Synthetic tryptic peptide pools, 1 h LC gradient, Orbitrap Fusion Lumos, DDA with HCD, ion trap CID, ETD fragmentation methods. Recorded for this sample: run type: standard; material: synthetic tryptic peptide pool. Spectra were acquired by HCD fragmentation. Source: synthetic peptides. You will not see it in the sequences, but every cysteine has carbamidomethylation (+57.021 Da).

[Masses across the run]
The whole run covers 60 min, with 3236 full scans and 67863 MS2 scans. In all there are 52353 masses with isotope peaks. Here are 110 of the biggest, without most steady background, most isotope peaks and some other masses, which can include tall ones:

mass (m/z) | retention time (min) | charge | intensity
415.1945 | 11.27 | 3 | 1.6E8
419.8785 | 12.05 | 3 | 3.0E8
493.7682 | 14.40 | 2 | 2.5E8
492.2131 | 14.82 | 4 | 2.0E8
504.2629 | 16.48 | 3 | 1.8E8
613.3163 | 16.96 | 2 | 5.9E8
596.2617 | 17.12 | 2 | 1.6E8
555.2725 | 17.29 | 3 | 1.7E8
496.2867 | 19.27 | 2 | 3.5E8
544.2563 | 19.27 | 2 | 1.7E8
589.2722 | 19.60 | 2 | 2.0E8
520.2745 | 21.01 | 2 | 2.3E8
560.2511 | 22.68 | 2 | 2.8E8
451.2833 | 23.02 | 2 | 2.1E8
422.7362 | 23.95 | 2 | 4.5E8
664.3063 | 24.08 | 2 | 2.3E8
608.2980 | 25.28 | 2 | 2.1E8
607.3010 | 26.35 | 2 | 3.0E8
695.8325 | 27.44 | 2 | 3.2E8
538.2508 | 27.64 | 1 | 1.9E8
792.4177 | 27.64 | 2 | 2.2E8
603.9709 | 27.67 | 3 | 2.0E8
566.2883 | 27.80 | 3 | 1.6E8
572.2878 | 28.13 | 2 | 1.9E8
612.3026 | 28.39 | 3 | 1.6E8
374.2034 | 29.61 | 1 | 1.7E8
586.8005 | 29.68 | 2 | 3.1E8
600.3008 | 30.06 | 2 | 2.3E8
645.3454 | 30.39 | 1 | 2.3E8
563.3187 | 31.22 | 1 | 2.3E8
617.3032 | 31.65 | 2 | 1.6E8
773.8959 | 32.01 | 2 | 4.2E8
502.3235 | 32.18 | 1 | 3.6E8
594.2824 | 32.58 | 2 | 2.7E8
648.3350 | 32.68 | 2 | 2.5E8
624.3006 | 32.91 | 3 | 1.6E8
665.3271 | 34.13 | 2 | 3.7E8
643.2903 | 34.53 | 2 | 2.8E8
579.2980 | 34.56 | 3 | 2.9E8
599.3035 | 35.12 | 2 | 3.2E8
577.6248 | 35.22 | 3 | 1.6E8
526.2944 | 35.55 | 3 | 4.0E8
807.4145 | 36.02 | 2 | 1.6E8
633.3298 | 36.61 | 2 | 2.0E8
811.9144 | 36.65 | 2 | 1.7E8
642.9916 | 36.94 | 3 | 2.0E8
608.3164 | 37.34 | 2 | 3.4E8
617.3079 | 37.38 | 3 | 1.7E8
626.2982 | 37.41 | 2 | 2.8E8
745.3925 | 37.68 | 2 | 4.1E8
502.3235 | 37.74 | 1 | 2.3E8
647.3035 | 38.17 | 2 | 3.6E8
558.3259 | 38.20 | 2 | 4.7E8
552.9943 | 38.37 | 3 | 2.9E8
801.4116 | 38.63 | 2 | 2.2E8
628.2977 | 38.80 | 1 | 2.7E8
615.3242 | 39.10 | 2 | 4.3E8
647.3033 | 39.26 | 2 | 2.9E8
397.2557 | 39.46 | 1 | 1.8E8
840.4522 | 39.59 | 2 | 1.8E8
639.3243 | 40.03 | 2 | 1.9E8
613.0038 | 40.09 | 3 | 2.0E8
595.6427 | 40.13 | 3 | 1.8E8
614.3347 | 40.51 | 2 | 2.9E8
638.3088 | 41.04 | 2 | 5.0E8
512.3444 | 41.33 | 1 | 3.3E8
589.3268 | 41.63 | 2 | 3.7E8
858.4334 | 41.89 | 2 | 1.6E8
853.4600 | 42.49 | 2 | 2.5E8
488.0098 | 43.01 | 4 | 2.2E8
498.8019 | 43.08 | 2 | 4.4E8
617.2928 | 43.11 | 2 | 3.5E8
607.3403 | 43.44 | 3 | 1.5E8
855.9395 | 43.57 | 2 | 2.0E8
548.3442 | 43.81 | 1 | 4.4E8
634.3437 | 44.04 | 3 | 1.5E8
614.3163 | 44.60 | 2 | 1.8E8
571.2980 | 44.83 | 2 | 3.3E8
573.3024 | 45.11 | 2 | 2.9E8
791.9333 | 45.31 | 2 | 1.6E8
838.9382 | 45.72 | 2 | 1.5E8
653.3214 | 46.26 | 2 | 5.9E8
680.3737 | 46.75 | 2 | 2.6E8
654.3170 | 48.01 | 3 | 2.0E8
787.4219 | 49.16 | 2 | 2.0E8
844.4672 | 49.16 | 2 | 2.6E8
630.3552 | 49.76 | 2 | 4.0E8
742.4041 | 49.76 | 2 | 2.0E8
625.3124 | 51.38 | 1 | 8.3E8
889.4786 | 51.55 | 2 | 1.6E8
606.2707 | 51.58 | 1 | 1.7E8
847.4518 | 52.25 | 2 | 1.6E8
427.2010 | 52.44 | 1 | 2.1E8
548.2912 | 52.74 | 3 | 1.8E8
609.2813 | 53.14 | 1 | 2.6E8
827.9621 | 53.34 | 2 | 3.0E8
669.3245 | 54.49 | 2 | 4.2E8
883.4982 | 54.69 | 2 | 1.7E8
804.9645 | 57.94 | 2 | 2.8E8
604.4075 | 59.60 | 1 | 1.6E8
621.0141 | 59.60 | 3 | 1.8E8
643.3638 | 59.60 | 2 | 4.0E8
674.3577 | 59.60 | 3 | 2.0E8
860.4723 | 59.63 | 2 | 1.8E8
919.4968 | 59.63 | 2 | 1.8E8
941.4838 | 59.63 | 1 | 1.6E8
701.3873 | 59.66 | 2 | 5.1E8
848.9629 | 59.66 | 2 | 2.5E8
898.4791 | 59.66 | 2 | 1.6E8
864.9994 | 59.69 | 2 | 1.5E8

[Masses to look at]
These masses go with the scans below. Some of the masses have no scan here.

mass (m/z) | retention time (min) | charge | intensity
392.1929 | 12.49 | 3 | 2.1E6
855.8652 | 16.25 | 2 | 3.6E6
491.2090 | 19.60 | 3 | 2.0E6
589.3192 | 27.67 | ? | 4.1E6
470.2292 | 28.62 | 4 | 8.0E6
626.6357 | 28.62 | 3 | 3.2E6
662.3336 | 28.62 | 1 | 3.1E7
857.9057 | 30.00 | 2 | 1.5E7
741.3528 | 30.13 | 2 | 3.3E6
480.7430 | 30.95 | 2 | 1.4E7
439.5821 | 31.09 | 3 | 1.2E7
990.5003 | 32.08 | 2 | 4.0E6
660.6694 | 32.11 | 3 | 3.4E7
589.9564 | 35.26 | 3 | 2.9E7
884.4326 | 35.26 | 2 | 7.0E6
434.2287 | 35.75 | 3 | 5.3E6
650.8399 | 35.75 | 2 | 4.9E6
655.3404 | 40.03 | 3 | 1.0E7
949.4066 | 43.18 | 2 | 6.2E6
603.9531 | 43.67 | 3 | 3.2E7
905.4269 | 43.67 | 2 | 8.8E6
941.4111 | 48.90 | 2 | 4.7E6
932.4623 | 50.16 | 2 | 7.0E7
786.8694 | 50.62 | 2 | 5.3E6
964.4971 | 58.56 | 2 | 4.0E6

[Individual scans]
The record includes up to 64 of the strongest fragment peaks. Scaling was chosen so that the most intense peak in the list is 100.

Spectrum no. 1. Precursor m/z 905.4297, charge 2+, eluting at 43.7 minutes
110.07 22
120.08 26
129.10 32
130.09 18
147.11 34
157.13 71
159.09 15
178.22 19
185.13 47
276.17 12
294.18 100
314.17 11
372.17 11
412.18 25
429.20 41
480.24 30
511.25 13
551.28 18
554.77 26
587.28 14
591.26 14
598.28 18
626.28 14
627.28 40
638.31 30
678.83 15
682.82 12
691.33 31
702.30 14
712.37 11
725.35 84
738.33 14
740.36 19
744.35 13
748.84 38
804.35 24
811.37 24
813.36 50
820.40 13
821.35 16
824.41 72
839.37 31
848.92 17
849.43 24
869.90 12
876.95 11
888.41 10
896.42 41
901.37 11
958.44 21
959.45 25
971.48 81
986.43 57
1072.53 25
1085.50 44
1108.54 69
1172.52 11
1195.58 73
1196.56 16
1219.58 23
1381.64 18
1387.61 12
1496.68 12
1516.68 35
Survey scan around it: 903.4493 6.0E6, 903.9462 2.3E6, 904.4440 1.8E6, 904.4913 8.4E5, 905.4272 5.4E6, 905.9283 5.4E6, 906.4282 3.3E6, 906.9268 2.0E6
Peak assignments: 110.07: H immonium; 120.08: F immonium; 129.10: y1-H2O+; 130.09: y1-NH3+; 147.11: y1+; 157.13: a2+; 159.09: W immonium; 185.13: b2+; 276.17: y2-H2O+; 294.18: y2+; 314.17: b3+; 372.17: int(SHF); 429.20: b4+; 480.24: y4+; 551.28: y5+; 554.77: y10++; 598.28: y11++; 638.31: y6+; 691.33: y12++; 702.30: b6+; 725.35: y7+; 748.84: y13++; 804.35: y14-H2O++; 811.37: a7+; 813.36: y14++; 821.35: b7-H2O+; 824.41: y8+; 839.37: b7+; 869.90: y15++; 896.42: p-H2O++; 958.44: a8+; 959.45: a8+ isotope; 971.48: y9+; 986.43: b8+; 1085.50: b9+; 1108.54: y10+; 1172.52: b10+; 1195.58: y11+; 1196.56: y11+ isotope; 1381.64: y12+; 1496.68: y13+; 1516.68: b14+
Top candidate: AIEDWSHFVSSAGEFK
P(correct): 99%

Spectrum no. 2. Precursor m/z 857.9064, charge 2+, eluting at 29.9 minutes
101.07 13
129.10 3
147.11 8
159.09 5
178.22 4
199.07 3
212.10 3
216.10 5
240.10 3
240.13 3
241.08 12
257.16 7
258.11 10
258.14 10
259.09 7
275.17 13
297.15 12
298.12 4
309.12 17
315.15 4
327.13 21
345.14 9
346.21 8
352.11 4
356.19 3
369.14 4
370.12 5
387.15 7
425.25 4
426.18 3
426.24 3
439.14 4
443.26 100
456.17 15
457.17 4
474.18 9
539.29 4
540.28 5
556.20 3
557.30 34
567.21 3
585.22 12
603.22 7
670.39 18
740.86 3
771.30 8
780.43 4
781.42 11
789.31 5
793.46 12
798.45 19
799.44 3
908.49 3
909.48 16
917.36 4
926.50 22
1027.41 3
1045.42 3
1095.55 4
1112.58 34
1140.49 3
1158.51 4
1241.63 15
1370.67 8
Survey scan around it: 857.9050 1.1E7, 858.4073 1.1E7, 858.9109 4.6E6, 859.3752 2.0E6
Peak assignments: 101.07: Q immonium; 129.10: y1-H2O+; 147.11: y1+; 159.09: W immonium; 199.07: b2-H2O+; 212.10: int(NP); 216.10: int(SQ); 240.10: int(QE-H2O); 241.08: int(EE-H2O); 257.16: y2-H2O+; 258.11: int(QE); 258.14: y2-NH3+; 259.09: int(EE); 275.17: y2+; 297.15: int(PAQ); 315.15: int(WQ); 327.13: b3-H2O+; 345.14: b3+; 346.21: y3+; 356.19: int(QLN); 369.14: int(QEE-H2O); 387.15: int(QEE); 425.25: y4-H2O+; 426.24: y4-NH3+; 443.26: y4+; 456.17: b4-H2O+; 457.17: b4-H2O+ isotope; 474.18: b4+; 540.28: y5-NH3+; 557.30: y5+; 585.22: b5-H2O+; 603.22: b5+; 670.39: y6+; 740.86: y12-H2O++; 771.30: b6-H2O+; 781.42: y7-NH3+; 789.31: b6+; 798.45: y7+; 799.44: y7+ isotope; 909.48: y8-NH3+; 917.36: b7+; 926.50: y8+; 1027.41: b8-H2O+; 1045.42: b8+; 1095.55: y9-NH3+; 1112.58: y9+; 1140.49: b9-H2O+; 1158.51: b9+; 1241.63: y10+; 1370.67: y11+
Top candidate: ESQEEWQQLNPAQK
P(correct): 99%

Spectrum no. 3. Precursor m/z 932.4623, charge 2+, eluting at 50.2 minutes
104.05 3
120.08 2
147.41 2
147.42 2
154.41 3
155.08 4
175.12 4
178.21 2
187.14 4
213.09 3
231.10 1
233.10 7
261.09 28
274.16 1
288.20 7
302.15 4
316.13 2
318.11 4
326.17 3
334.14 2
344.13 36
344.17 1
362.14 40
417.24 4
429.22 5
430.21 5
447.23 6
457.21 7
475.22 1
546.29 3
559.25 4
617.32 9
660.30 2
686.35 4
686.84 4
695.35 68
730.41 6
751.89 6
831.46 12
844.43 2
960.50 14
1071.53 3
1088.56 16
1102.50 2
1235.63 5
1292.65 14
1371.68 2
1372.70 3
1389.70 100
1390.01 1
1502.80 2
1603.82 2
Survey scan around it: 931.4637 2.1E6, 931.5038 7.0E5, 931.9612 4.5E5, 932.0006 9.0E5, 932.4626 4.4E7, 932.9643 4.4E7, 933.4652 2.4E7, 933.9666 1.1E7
Peak assignments: 104.05: M immonium; 120.08: F immonium; 155.08: int(PG); 175.12: y1+; 213.09: int(ET-H2O); 231.10: int(ET); 233.10: a2+; 261.09: b2+; 288.20: y2+; 302.15: int(PGF); 334.14: a3+; 344.13: b3-H2O+; 362.14: b3+; 417.24: y3+; 430.21: int(PGFQ); 447.23: a4+; 457.21: b4-H2O+; 475.22: b4+; 546.29: y4+; 559.25: int(PGFQE); 617.32: y5+; 660.30: int(PGFQET); 686.35: y12-H2O++; 686.84: y12-NH3++; 695.35: y12++; 730.41: y6+; 751.89: y13++; 831.46: y7+; 960.50: y8+; 1071.53: y9-NH3+; 1088.56: y9+; 1235.63: y10+; 1292.65: y11+; 1371.68: y12-H2O+; 1372.70: y12-H2O+ isotope; 1389.70: y12+; 1502.80: y13+; 1603.82: y14+
Top candidate: METLPGFQETLAEELR
P(correct): 99%

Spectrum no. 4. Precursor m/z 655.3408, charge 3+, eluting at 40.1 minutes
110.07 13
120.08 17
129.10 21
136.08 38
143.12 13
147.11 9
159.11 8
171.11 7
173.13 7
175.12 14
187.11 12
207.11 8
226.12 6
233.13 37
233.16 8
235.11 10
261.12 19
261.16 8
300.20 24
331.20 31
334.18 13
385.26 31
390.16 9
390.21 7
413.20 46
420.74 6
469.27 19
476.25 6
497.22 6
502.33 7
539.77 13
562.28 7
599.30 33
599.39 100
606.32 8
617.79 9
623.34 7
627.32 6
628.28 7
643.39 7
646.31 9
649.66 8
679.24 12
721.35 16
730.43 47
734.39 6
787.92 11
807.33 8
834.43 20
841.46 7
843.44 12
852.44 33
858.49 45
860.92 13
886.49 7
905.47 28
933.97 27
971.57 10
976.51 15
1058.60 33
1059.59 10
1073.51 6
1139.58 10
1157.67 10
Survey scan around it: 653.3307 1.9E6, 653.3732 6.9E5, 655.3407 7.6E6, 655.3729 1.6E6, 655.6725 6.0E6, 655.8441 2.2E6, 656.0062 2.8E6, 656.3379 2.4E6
Peak assignments: 136.08: Y immonium; 159.11: int(VS-CO); 175.12: y1+; 187.11: int(VS); 233.13: a2+; 261.12: b2+; 300.20: y5++; 390.16: b3+; 420.74: y7-H2O++; 497.22: b8++; 502.33: y4+; 599.39: y5+; 617.79: b10++; 643.39: y11++; 649.66: p-NH3+++; 679.24: b5+; 730.43: y6+; 787.92: y13++; 807.33: b6+; 841.46: y7-NH3+; 843.44: y14-H2O++; 852.44: y14++; 858.49: y7+; 933.97: y15++; 971.57: y8+; 1058.60: y9+; 1059.59: y9+ isotope; 1157.67: y10+
Top candidate: PYECEKVSIQMPTIIR
P(correct): 99%

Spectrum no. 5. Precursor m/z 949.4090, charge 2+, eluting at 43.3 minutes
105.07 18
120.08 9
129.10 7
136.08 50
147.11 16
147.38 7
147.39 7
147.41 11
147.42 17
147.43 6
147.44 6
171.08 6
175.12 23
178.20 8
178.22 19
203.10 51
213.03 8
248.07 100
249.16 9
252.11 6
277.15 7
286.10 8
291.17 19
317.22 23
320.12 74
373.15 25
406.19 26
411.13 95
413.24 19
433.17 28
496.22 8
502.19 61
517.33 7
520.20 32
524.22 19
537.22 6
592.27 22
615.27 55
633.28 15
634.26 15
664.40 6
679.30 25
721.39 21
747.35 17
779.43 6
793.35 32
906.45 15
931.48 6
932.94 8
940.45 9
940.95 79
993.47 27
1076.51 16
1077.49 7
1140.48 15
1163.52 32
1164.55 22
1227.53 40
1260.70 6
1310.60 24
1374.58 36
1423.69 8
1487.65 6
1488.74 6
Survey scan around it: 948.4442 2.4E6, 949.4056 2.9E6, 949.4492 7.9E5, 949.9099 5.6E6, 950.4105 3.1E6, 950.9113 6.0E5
Peak assignments: 120.08: F immonium; 129.10: y1-H2O+; 136.08: Y immonium; 147.11: y1+; 248.07: b2+; 291.17: y3+; 406.19: y4+; 411.13: b3+; 496.22: a4+; 524.22: b4+; 592.27: y5+; 679.30: y6+; 793.35: y7+; 993.47: y9+; 1076.51: y10-CH4SO+; 1077.49: y10-CH4SO+ isotope; 1140.48: y10+; 1163.52: y11-CH4SO+; 1227.53: y11+; 1310.60: y12-CH4SO+; 1374.58: y12+; 1423.69: y13-CH4SO+
Top candidate: SCYLFSM(ox)SLNSWDGSK
P(correct): 99%

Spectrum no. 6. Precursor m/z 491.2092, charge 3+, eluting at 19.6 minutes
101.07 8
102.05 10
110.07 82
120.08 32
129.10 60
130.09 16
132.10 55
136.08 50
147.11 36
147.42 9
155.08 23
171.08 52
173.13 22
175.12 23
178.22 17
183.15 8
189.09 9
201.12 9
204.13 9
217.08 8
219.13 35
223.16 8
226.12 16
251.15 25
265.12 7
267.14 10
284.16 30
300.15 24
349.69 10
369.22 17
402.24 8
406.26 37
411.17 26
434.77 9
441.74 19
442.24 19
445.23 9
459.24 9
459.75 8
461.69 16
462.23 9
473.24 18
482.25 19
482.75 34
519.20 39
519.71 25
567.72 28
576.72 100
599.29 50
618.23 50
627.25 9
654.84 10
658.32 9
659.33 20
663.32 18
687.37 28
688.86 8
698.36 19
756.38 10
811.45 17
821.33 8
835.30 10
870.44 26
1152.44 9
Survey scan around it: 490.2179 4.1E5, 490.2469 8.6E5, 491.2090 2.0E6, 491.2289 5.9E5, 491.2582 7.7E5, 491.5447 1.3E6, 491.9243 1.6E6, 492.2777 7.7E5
Peak assignments: 110.07: H immonium; 132.10: y1+; 201.12: y2-H2O+; 219.13: y2+; 223.16: a2+; 251.15: b2+; 411.17: b7++; 445.23: b4+; 461.69: b8++; 519.20: b9++; 567.72: b10-H2O++; 576.72: b10++; 618.23: b11-H2O++; 627.25: b11++; 821.33: b7+; 1152.44: b10+
Top candidate: HLGHCTDTDDTSL
P(correct): 99%

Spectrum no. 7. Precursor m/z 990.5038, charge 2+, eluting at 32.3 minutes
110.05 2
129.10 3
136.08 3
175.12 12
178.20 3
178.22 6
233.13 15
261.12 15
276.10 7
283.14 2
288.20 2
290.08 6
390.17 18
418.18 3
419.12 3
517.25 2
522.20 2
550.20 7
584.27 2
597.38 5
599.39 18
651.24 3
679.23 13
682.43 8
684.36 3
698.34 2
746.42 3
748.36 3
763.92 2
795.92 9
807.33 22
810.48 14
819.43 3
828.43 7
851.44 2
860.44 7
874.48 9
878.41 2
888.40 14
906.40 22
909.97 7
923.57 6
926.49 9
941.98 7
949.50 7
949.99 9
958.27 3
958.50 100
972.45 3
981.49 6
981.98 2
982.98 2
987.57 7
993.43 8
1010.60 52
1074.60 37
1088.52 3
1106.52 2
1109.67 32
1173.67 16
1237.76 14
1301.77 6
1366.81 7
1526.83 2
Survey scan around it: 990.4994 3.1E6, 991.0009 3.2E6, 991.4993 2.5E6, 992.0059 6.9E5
Relative to scan 4, this peptide measures about 15.99 Da heavier. Shared peaks include scan 4's b2+, b3+, b5+, b6+, y1+ and y5+. Shifted by that mass: that scan's y6+ to 746.42, y7+ to 874.48, y8+ to 987.57, y9+ to 1074.60, y10+ to 1173.67.
Peak assignments: 136.08: Y immonium; 175.12: y1+; 233.13: a2+; 261.12: b2+; 276.10: int(QM(ox)); 288.20: y2+; 290.08: int(EC); 390.17: b3+; 418.18: int(CEK); 419.12: int(ECE); 517.25: int(CEKV); 522.20: a4+; 550.20: b4+; 599.39: y5+; 651.24: a5+; 679.23: b5+; 682.43: y6-CH4SO+; 746.42: y6+; 763.92: y13-CH4SO++; 795.92: y13++; 807.33: b6+; 810.48: y7-CH4SO+; 828.43: y14-CH4SO++; 851.44: y14-H2O++; 860.44: y14++; 874.48: y7+; 878.41: a7+; 888.40: b7-H2O+; 906.40: b7+; 909.97: y15-CH4SO++; 923.57: y8-CH4SO+; 941.98: y15++; 958.50: p-CH4SO++; 981.49: p-H2O++; 981.98: p-NH3++; 987.57: y8+; 993.43: b8+; 1010.60: y9-CH4SO+; 1074.60: y9+; 1088.52: b9-H2O+; 1106.52: b9+; 1109.67: y10-CH4SO+; 1173.67: y10+; 1237.76: y11-CH4SO+; 1301.77: y11+; 1366.81: y12-CH4SO+; 1526.83: y13-CH4SO+
Top candidate: PYECEKVSIQM(ox)PTIIR
P(correct): 99%

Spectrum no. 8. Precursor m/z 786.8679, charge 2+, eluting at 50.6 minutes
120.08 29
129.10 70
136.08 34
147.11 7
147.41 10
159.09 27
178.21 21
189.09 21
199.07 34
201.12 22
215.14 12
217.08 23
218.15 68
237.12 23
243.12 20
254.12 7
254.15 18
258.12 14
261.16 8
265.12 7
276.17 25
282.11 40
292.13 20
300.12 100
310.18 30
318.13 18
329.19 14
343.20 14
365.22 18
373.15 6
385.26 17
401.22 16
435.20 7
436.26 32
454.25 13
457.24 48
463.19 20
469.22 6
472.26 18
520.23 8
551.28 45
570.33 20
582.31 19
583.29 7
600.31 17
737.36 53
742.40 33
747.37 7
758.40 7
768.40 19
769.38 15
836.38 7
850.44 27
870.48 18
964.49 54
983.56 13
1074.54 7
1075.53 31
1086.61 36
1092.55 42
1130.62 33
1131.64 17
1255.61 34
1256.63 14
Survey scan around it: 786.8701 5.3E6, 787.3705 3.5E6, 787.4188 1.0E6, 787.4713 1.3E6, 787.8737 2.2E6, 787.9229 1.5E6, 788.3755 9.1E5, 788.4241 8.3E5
Peak assignments: 120.08: F immonium; 136.08: Y immonium; 159.09: W immonium; 189.09: a2+; 199.07: b2-H2O+; 201.12: y2-NH3+; 217.08: b2+; 218.15: y2+; 237.12: int(TY-CO); 265.12: int(TY); 276.17: int(FK); 292.13: int(YQ); 300.12: b3-H2O+; 318.13: b3+; 365.22: y3+; 373.15: int(WDA); 436.26: y4+; 463.19: b4-H2O+; 520.23: int(WDAF); 551.28: y5+; 737.36: y6+; 836.38: b7+; 850.44: y7+; 964.49: y8+; 1074.54: y9-H2O+; 1075.53: y9-NH3+; 1092.55: y9+; 1255.61: y10+; 1256.63: y10+ isotope
Top candidate: DTTYQNLWDAFKA
P(correct): 99%

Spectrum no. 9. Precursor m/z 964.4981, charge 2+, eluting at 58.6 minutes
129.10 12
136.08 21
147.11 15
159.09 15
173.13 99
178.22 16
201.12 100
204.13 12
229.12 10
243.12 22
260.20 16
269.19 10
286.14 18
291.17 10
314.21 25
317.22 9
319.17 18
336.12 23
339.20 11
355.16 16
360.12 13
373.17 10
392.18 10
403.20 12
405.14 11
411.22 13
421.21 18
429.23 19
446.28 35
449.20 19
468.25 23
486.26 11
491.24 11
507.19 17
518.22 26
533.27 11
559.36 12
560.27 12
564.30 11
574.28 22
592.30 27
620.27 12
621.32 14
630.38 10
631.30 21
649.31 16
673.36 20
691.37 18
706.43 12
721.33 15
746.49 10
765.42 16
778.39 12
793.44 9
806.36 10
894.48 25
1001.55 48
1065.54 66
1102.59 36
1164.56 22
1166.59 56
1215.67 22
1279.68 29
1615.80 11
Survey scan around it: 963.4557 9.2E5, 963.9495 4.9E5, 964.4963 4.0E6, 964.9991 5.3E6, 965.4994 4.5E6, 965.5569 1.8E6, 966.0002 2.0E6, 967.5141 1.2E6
Peak assignments: 129.10: y1-H2O+; 136.08: Y immonium; 147.11: y1+; 159.09: W immonium; 173.13: a2+; 201.12: b2+; 229.12: int(ID); 260.20: y2+; 286.14: int(IDG); 314.21: b3+; 336.12: int(DGY); 360.12: int(PM(ox)D); 411.22: b4-H2O+; 429.23: b4+; 446.28: y3+; 449.20: int(IDGY); 468.25: b5-H2O+; 486.26: b5+; 507.19: int(PM(ox)DF); 533.27: y8++; 559.36: y4+; 620.27: int(PM(ox)DFI); 631.30: b6-H2O+; 706.43: y5+; 806.36: int(PM(ox)DFIW); 1001.55: y8-CH4SO+; 1065.54: y8+; 1102.59: y9-CH4SO+; 1166.59: y9+; 1215.67: y10-CH4SO+; 1279.68: y10+
Top candidate: SIIDGYITPM(ox)DFIWLK
P(correct): 99%

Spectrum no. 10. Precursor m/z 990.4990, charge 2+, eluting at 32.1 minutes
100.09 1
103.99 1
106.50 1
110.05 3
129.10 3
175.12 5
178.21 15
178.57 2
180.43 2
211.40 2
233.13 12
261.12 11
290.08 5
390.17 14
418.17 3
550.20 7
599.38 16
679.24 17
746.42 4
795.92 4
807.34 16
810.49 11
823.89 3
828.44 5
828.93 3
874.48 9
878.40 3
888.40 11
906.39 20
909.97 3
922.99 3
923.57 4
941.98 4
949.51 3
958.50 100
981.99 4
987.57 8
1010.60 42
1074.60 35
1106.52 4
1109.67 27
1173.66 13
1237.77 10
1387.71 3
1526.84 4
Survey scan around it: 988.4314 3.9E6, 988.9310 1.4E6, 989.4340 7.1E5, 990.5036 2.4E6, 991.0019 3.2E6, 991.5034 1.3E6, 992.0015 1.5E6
Same precursor as scan 7 and at about the same time. Recurring here: scan 7's y5+, y6+, y7+, y8+, y9+, y10+, y13++ and y15++.
Peak assignments: 175.12: y1+; 233.13: a2+; 261.12: b2+; 290.08: int(EC); 390.17: b3+; 418.17: int(CEK); 550.20: b4+; 599.38: y5+; 679.24: b5+; 746.42: y6+; 795.92: y13++; 807.34: b6+; 810.49: y7-CH4SO+; 874.48: y7+; 878.40: a7+; 888.40: b7-H2O+; 906.39: b7+; 909.97: y15-CH4SO++; 923.57: y8-CH4SO+; 941.98: y15++; 958.50: p-CH4SO++; 981.99: p-NH3++; 987.57: y8+; 1010.60: y9-CH4SO+; 1074.60: y9+; 1106.52: b9+; 1109.67: y10-CH4SO+; 1173.66: y10+; 1237.77: y11-CH4SO+; 1526.84: y13-CH4SO+
Top candidate: PYECEKVSIQM(ox)PTIIR
P(correct): 99%

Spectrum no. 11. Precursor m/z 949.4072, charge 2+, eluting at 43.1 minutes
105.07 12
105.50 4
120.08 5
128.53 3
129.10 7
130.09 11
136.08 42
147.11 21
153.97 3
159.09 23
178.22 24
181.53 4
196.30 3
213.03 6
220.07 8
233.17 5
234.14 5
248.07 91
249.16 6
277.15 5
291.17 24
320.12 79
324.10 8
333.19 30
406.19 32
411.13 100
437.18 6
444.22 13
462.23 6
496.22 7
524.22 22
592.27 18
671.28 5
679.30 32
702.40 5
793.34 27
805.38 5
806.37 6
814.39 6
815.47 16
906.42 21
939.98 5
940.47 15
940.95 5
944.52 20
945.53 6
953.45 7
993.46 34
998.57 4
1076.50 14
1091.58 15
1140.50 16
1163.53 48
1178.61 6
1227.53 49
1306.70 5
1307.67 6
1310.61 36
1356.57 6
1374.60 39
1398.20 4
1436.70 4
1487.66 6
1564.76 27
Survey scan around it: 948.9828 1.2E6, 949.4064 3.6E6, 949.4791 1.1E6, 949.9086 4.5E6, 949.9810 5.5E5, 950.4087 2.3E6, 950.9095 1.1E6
Same precursor as scan 5 and at about the same time. Shared peaks include that scan's y4+, y5+, y6+, y7+, y9+, y10+, y11+ and y12+.
Peak assignments: 120.08: F immonium; 129.10: y1-H2O+; 130.09: y1-NH3+; 136.08: Y immonium; 147.11: y1+; 159.09: W immonium; 220.07: a2+; 234.14: y2+; 248.07: b2+; 249.16: int(YL-CO); 277.15: int(YL); 291.17: y3+; 324.10: int(CY); 406.19: y4+; 411.13: b3+; 437.18: int(CYL); 496.22: a4+; 524.22: b4+; 592.27: y5+; 671.28: b5+; 679.30: y6+; 793.34: y7+; 906.42: y8+; 993.46: y9+; 1076.50: y10-CH4SO+; 1140.50: y10+; 1163.53: y11-CH4SO+; 1227.53: y11+; 1310.61: y12-CH4SO+; 1356.57: y12-H2O+; 1374.60: y12+; 1487.66: y13+
Top candidate: SCYLFSM(ox)SLNSWDGSK
P(correct): 99%

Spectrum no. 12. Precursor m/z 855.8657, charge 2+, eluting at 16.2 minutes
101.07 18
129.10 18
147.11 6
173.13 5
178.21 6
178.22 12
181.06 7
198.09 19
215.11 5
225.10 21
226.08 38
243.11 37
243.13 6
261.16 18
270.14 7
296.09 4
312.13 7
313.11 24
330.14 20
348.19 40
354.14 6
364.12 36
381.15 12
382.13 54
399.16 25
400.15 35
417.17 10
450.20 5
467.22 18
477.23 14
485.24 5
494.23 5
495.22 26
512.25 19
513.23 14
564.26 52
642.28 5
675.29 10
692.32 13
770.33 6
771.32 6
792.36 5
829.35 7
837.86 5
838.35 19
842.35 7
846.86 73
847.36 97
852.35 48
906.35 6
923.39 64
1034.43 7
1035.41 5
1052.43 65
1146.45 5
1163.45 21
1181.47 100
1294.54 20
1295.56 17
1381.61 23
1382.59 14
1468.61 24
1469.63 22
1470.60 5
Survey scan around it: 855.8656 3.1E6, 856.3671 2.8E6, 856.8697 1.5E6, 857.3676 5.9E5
Peak assignments: 101.07: a1+; 129.10: y1-H2O+; 147.11: y1+; 215.11: a2+; 225.10: b2-H2O+; 226.08: b2-NH3+; 243.11: b2+; 243.13: int(IE); 261.16: y2+; 312.13: b3-H2O+; 313.11: b3-NH3+; 330.14: b3+; 348.19: y3+; 399.16: b4-H2O+; 400.15: b4-NH3+; 417.17: b4+; 477.23: y4+; 512.25: b5-H2O+; 513.23: b5-NH3+; 564.26: y5+; 642.28: b6-NH3+; 675.29: y6-NH3+; 692.32: y6+; 770.33: b7-H2O+; 771.32: b7-NH3+; 842.35: b8-NH3+; 846.86: p-H2O++; 847.36: p-NH3++; 852.35: y7+; 906.35: y8-NH3+; 923.39: y8+; 1034.43: y9-H2O+; 1035.41: y9-NH3+; 1052.43: y9+; 1163.45: y10-H2O+; 1181.47: y10+; 1294.54: y11+; 1295.56: y11+ isotope; 1381.61: y12+; 1382.59: y12+ isotope; 1468.61: y13+; 1469.63: y13+ isotope
Top candidate: QNSSIEEACQSESNK
P(correct): 99%

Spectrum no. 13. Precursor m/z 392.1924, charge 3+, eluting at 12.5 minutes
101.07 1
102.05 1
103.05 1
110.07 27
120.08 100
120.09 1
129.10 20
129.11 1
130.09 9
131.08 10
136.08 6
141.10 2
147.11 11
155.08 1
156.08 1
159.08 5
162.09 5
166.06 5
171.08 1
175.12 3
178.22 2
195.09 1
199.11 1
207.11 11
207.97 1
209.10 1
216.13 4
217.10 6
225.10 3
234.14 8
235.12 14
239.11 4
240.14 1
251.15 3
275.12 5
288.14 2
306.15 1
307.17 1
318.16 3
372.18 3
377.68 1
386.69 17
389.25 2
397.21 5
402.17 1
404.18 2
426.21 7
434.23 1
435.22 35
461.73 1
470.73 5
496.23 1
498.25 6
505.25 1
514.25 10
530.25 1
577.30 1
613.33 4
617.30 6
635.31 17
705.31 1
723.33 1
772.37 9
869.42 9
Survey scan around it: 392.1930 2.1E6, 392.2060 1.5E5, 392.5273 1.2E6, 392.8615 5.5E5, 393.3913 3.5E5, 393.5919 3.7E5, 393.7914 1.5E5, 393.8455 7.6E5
Peak assignments: 110.07: H immonium; 120.08: F immonium; 129.10: y1-H2O+; 130.09: y1-NH3+; 131.08: int(SA-CO); 136.08: Y immonium; 147.11: y1+; 159.08: int(SA); 199.11: y3++; 207.11: a2+; 216.13: y2-H2O+; 217.10: b2-H2O+; 234.14: y2+; 235.12: int(PH); 239.11: int(HT); 275.12: int(HH); 306.15: int(APH); 318.16: y5++; 372.18: int(PHH); 377.68: y6-H2O++; 386.69: y6++; 397.21: y3+; 402.17: int(HTY); 426.21: y7-H2O++; 435.22: y7++; 461.73: y8-H2O++; 470.73: y8++; 498.25: y4+; 505.25: y9-H2O++; 514.25: y9++; 617.30: y5-H2O+; 635.31: y5+; 723.33: int(PHHTYS); 772.37: y6+; 869.42: y7+
Top candidate: FSAPHHTYSK
P(correct): 99%

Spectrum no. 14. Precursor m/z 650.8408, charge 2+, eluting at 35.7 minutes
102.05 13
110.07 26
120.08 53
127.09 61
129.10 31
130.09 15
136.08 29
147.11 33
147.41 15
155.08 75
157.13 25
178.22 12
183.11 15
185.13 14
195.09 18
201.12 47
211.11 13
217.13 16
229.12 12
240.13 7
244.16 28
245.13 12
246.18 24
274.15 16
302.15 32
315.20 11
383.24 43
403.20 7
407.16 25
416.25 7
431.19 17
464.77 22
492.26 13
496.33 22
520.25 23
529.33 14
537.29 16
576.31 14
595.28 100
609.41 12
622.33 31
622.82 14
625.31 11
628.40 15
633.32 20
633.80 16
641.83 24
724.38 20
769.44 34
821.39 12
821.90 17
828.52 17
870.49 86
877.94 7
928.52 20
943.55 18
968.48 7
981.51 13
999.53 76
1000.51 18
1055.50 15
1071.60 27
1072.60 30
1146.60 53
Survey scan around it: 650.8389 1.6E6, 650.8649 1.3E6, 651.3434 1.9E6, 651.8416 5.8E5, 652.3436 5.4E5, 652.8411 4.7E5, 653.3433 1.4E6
Peak assignments: 102.05: E immonium; 110.07: H immonium; 120.08: F immonium; 127.09: a2+; 129.10: y1-H2O+; 130.09: y1-NH3+; 147.11: y1+; 155.08: b2+; 217.13: int(PF-CO); 245.13: int(PF); 246.18: y2+; 274.15: a3+; 302.15: b3+; 383.24: y3+; 403.20: a4+; 431.19: b4+; 496.33: y4+; 609.41: y5+; 622.33: y10++; 622.82: y10++ isotope; 641.83: p-H2O++; 769.44: y6+; 870.49: y7+; 981.51: y8-H2O+; 999.53: y8+; 1055.50: b9+; 1146.60: y9+
Top candidate: GPFETCLLHVK
P(correct): 99%

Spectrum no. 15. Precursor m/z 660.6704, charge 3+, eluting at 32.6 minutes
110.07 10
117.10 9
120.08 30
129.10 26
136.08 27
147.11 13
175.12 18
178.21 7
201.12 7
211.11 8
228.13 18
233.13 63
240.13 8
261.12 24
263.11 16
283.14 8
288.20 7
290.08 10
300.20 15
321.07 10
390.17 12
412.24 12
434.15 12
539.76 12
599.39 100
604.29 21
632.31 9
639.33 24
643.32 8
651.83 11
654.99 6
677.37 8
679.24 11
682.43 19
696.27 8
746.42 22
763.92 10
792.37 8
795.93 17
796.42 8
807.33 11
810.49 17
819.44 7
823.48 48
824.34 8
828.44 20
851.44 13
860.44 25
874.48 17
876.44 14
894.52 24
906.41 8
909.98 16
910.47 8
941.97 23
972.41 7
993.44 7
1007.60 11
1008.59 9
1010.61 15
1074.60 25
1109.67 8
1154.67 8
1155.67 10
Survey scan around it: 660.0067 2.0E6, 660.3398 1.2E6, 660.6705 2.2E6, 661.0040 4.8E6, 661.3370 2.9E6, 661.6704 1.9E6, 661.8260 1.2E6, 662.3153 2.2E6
Same neutral mass as scan 7, at another charge and at about the same time. Shared peaks include that scan's y1+, y2+, y5+, y6+, y7+, y9+, y14++ and y15++.
Peak assignments: 136.08: Y immonium; 175.12: y1+; 201.12: int(SI); 233.13: a2+; 261.12: b2+; 288.20: y2+; 290.08: int(EC); 300.20: y5++; 390.17: b3+; 599.39: y5+; 639.33: p-CH4SO+++; 654.99: p-NH3+++; 679.24: b5+; 682.43: y6-CH4SO+; 746.42: y6+; 807.33: b6+; 810.49: y7-CH4SO+; 828.44: y14-CH4SO++; 851.44: y14-H2O++; 860.44: y14++; 874.48: y7+; 909.98: y15-CH4SO++; 910.47: y15-CH4SO++ isotope; 941.97: y15++; 993.44: b8+; 1074.60: y9+; 1109.67: y10-CH4SO+; 1155.67: y10-H2O+
Top candidate: PYECEKVSIQM(ox)PTIIR
P(correct): 99%

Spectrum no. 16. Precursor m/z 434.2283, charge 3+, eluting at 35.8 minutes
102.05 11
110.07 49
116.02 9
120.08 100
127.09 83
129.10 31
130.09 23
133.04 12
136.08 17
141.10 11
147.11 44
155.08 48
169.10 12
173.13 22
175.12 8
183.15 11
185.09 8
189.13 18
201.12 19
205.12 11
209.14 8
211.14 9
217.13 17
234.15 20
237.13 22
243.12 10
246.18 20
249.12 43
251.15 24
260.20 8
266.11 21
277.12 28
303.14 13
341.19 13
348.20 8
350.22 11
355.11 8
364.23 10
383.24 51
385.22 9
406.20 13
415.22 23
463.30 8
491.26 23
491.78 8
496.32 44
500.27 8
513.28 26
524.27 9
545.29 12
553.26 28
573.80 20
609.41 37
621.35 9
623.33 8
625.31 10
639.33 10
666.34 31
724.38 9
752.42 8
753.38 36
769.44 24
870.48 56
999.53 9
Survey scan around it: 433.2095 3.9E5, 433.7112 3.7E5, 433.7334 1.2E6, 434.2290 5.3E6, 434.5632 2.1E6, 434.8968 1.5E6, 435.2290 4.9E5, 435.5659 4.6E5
Same neutral mass as scan 14, at another charge and at about the same time. Recurring here: scan 14's y1+, y2+, y3+, y4+, y5+, y6+, y7+ and y8+.
Peak assignments: 102.05: E immonium; 110.07: H immonium; 120.08: F immonium; 127.09: a2+; 129.10: y1-H2O+; 130.09: y1-NH3+; 133.04: C(cam) immonium; 147.11: y1+; 155.08: b2+; 209.14: int(HV-CO); 237.13: int(HV); 246.18: y2+; 249.12: int(FE-CO); 251.15: int(LH); 277.12: int(FE); 350.22: int(LHV); 364.23: int(LLH); 383.24: y3+; 385.22: y6++; 415.22: y10+++; 463.30: int(LLHV); 491.26: y8-H2O++; 496.32: y4+; 500.27: y8++; 524.27: int(CLLH); 573.80: y9++; 609.41: y5+; 752.42: y6-NH3+; 769.44: y6+; 870.48: y7+; 999.53: y8+
Top candidate: GPFETCLLHVK
P(correct): 99%

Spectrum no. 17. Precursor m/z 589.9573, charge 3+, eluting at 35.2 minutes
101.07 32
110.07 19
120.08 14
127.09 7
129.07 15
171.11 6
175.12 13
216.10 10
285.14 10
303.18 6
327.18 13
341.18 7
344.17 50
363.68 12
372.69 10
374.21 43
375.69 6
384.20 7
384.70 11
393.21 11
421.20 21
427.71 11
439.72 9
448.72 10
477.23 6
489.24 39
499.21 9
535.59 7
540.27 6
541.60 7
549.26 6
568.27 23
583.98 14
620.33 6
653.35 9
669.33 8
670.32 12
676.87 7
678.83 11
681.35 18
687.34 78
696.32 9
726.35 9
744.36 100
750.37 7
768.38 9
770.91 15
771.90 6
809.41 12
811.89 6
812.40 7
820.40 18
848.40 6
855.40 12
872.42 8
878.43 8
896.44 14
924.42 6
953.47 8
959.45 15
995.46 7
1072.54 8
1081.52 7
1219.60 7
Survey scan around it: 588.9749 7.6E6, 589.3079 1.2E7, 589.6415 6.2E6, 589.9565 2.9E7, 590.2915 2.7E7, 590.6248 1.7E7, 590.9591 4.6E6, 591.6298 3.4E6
Peak assignments: 101.07: a2+; 110.07: H immonium; 120.08: F immonium; 129.07: b2+; 175.12: y1+; 216.10: int(SQ); 285.14: int(HF); 303.18: y2+; 344.17: y6++; 363.68: y7-H2O++; 372.69: y7++; 374.21: y3+; 421.20: int(PWH); 427.71: y8-H2O++; 439.72: b8-H2O++; 448.72: b8++; 489.24: y4+; 549.26: b5+; 568.27: int(PWHF); 669.33: y6-H2O+; 678.83: y12++; 681.35: int(PWHFL); 687.34: y6+; 696.32: b6+; 726.35: y7-H2O+; 744.36: y7+; 768.38: int(PWHFLS); 809.41: b7+; 811.89: y14-NH3++; 812.40: y14-NH3++ isotope; 820.40: y14++; 855.40: y8-NH3+; 872.42: y8+; 878.43: b8-H2O+; 896.44: b8+; 959.45: y9+; 1072.54: y10+; 1081.52: b10+; 1219.60: y11+
Top candidate: GAPWHFLSQGPTDAQR
P(correct): 99%

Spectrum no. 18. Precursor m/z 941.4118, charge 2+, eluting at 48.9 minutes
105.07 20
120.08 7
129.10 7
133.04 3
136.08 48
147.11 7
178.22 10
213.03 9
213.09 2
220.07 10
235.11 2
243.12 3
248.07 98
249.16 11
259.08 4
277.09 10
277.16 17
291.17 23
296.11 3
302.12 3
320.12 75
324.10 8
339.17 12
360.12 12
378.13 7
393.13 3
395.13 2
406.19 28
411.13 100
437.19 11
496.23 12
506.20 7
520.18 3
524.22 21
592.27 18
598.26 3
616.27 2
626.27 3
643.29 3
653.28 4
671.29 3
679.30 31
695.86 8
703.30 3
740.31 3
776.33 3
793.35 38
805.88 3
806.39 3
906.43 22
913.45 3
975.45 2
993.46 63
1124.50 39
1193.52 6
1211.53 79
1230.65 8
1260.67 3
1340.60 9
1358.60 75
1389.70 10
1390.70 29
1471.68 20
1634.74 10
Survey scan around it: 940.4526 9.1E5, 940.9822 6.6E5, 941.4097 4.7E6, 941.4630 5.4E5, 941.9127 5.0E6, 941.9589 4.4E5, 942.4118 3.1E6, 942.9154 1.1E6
Relative to scan 11, this peptide measures about 15.99 Da lighter. Recurring here: that scan's y1+, y3+, y4+, y5+, y6+, y7+, y8+ and y9+. Moved by the same mass: scan 11's y10+ to 1124.50, y11+ to 1211.53, y12+ to 1358.60, y13+ to 1471.68.
Peak assignments: 120.08: F immonium; 129.10: y1-H2O+; 133.04: C(cam) immonium; 136.08: Y immonium; 147.11: y1+; 220.07: a2+; 235.11: int(FS); 248.07: b2+; 249.16: int(YL-CO); 277.16: int(YL); 291.17: y3+; 296.11: int(CY-CO); 302.12: int(WD); 324.10: int(CY); 393.13: b3-H2O+; 406.19: y4+; 411.13: b3+; 437.19: int(CYL); 496.23: a4+; 506.20: b4-H2O+; 524.22: b4+; 592.27: y5+; 679.30: y6+; 740.31: b6-H2O+; 793.35: y7+; 906.43: y8+; 975.45: y9-H2O+; 993.46: y9+; 1124.50: y10+; 1193.52: y11-H2O+; 1211.53: y11+; 1340.60: y12-H2O+; 1358.60: y12+; 1471.68: y13+; 1634.74: y14+
Top candidate: SCYLFSMSLNSWDGSK
P(correct): 99%

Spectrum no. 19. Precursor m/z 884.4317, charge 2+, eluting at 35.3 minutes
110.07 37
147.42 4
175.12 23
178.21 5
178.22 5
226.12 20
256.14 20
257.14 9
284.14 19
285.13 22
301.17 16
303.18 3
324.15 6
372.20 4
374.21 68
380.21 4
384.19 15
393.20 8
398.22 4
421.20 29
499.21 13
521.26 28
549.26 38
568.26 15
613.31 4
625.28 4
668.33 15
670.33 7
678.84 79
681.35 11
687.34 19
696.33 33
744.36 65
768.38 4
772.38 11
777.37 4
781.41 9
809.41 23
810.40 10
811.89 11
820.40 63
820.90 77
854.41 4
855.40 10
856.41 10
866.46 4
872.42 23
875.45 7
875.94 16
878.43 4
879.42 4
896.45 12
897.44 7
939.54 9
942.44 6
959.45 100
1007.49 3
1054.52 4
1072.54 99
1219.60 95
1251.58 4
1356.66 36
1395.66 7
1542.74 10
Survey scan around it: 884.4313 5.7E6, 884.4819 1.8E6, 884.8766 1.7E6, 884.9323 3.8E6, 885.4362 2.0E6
The same neutral mass as scan 17, at another charge and at about the same time. Recurring here: scan 17's y6+, y7+, y8+, y9+, y10+, y11+, y12++ and y14++.
Peak assignments: 110.07: H immonium; 175.12: y1+; 226.12: b3+; 256.14: int(PW-CO); 257.14: int(HF-CO); 284.14: int(PW); 285.13: int(HF); 303.18: y2+; 324.15: int(WH); 374.21: y3+; 384.19: int(QGPT); 398.22: int(HFL); 421.20: int(PWH); 521.26: a5+; 549.26: b5+; 568.26: int(PWHF); 668.33: a6+; 678.84: y12++; 681.35: int(PWHFL); 687.34: y6+; 696.33: b6+; 744.36: y7+; 768.38: int(PWHFLS); 781.41: a7+; 809.41: b7+; 810.40: b7+ isotope; 811.89: y14-NH3++; 820.40: y14++; 820.90: y14++ isotope; 854.41: y8-H2O+; 855.40: y8-NH3+; 856.41: y8-NH3+ isotope; 872.42: y8+; 878.43: b8-H2O+; 879.42: b8-H2O+ isotope; 896.45: b8+; 897.44: b8+ isotope; 959.45: y9+; 1054.52: y10-H2O+; 1072.54: y10+; 1219.60: y11+; 1356.66: y12+; 1542.74: y13+
Top candidate: GAPWHFLSQGPTDAQR
P(correct): 99%

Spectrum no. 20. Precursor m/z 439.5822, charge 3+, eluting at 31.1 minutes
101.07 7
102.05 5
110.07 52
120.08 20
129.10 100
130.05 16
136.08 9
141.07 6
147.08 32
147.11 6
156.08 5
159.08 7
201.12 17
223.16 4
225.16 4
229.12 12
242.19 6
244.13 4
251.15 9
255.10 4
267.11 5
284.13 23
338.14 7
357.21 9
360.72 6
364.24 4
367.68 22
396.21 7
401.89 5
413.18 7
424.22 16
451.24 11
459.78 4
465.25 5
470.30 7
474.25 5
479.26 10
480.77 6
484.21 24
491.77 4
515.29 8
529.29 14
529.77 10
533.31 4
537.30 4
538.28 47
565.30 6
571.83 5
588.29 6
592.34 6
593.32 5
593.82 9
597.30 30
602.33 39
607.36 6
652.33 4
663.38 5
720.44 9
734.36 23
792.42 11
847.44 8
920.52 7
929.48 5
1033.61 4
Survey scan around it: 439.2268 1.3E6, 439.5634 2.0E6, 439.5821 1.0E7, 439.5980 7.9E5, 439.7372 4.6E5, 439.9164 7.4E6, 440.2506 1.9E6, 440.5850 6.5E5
Peak assignments: 101.07: Q immonium; 102.05: E immonium; 110.07: H immonium; 130.05: y1-NH3+; 147.08: y1+; 201.12: int(DI-CO); 223.16: int(LH-CO); 225.16: b2-NH3+; 229.12: int(DI); 242.19: b2+; 244.13: int(KD); 251.15: int(LH); 267.11: y2-NH3+; 284.13: y2+; 338.14: int(AEH); 357.21: b3+; 360.72: b6++; 364.24: int(ILH); 367.68: y6++; 401.89: y10+++; 413.18: y3+; 424.22: y7++; 451.24: int(HLAE); 470.30: b4+; 479.26: int(DILH); 480.77: y8++; 484.21: y4+; 538.28: y9++; 593.32: y10-H2O++; 593.82: y10-NH3++; 597.30: y5+; 602.33: y10++; 720.44: b6+; 734.36: y6+; 847.44: y7+; 1033.61: b9+
Top candidate: LKDILHLAEHQ
P(correct): 99%

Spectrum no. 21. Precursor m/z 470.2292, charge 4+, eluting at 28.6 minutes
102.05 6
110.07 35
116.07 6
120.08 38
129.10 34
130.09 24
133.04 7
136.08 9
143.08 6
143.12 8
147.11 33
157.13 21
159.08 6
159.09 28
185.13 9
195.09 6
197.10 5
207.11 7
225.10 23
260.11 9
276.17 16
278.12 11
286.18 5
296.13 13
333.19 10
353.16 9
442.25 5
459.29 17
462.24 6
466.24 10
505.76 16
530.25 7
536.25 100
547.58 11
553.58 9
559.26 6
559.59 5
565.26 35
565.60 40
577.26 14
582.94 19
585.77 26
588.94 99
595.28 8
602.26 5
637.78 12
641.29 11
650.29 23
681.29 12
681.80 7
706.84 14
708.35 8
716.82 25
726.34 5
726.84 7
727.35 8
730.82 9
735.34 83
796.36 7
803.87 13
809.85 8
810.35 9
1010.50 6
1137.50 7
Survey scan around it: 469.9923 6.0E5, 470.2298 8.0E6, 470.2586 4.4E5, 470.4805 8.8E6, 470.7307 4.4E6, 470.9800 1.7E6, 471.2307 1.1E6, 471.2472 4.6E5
Peak assignments: 102.05: E immonium; 110.07: H immonium; 120.08: F immonium; 129.10: y1-H2O+; 130.09: y1-NH3+; 133.04: C(cam) immonium; 147.11: y1+; 157.13: a2+; 159.08: int(AS); 159.09: W immonium; 185.13: b2+; 195.09: int(HG); 197.10: int(SH-CO); 225.10: int(SH); 278.12: int(ASH-H2O); 296.13: int(ASH); 333.19: y2+; 353.16: int(ASHG); 462.24: y7++; 466.24: b5+; 505.76: y8++; 536.25: y13+++; 565.26: y14+++; 565.60: y14+++ isotope; 577.26: y9-NH3++; 585.77: y9++; 588.94: y15+++; 641.29: y10-H2O++; 650.29: y10++; 706.84: y11++; 726.34: y12-H2O++; 726.84: y12-NH3++; 727.35: y12-NH3++ isotope; 735.34: y12++; 803.87: y13++; 1010.50: y8+
Top candidate: LASHGLECSSFREAWK
P(correct): 99%

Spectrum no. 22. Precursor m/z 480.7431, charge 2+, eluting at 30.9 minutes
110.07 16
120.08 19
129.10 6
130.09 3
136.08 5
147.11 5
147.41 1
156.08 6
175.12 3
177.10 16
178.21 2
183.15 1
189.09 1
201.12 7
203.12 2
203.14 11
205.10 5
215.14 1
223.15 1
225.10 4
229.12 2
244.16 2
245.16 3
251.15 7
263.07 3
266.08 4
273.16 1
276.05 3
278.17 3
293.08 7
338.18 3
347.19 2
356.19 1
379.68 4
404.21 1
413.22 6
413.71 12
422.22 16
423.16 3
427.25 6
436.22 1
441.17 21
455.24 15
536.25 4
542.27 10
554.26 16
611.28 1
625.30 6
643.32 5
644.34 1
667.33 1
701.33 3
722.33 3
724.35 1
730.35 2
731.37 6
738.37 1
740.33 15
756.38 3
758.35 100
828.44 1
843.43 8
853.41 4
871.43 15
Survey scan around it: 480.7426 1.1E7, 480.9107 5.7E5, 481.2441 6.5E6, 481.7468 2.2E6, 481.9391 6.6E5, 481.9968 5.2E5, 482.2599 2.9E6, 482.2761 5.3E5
Peak assignments: 110.07: H immonium; 120.08: F immonium; 177.10: a2+; 189.09: int(ST); 201.12: int(DL-CO); 203.14: y2+; 205.10: b2+; 223.15: int(IH-CO); 225.10: int(HS); 229.12: int(DL); 251.15: int(IH); 338.18: int(IHS); 379.68: b7++; 427.25: a4+; 436.22: b8++; 441.17: int(HSTD); 455.24: b4+; 542.27: b5+; 625.30: b6-H2O+; 643.32: b6+; 730.35: a7+; 738.37: y7-H2O+; 740.33: b7-H2O+; 756.38: y7+; 758.35: b7+; 843.43: a8+; 853.41: b8-H2O+; 871.43: b8+
Top candidate: GFIHSTDLA
P(correct): 99%

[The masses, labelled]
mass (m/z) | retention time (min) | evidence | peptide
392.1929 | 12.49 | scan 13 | FSAPHHTYSK
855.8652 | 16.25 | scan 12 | QNSSIEEACQSESNK
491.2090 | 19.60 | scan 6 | HLGHCTDTDDTSL
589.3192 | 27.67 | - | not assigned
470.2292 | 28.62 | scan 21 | LASHGLECSSFREAWK
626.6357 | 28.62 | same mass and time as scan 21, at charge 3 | LASHGLECSSFREAWK
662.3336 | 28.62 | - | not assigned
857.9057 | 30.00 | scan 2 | ESQEEWQQLNPAQK
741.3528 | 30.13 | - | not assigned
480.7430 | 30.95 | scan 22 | GFIHSTDLA
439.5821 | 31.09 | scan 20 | LKDILHLAEHQ
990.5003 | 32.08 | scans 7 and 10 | PYECEKVSIQM(ox)PTIIR
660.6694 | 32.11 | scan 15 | PYECEKVSIQM(ox)PTIIR
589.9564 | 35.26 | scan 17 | GAPWHFLSQGPTDAQR
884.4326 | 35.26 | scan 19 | GAPWHFLSQGPTDAQR
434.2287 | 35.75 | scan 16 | GPFETCLLHVK
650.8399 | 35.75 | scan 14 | GPFETCLLHVK
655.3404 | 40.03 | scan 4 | PYECEKVSIQMPTIIR
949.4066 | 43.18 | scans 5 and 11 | SCYLFSM(ox)SLNSWDGSK
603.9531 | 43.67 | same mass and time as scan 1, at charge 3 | AIEDWSHFVSSAGEFK
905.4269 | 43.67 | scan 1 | AIEDWSHFVSSAGEFK
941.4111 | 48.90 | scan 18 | SCYLFSMSLNSWDGSK
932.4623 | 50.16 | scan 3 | METLPGFQETLAEELR
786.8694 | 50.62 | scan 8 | DTTYQNLWDAFKA
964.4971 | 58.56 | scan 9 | SIIDGYITPM(ox)DFIWLK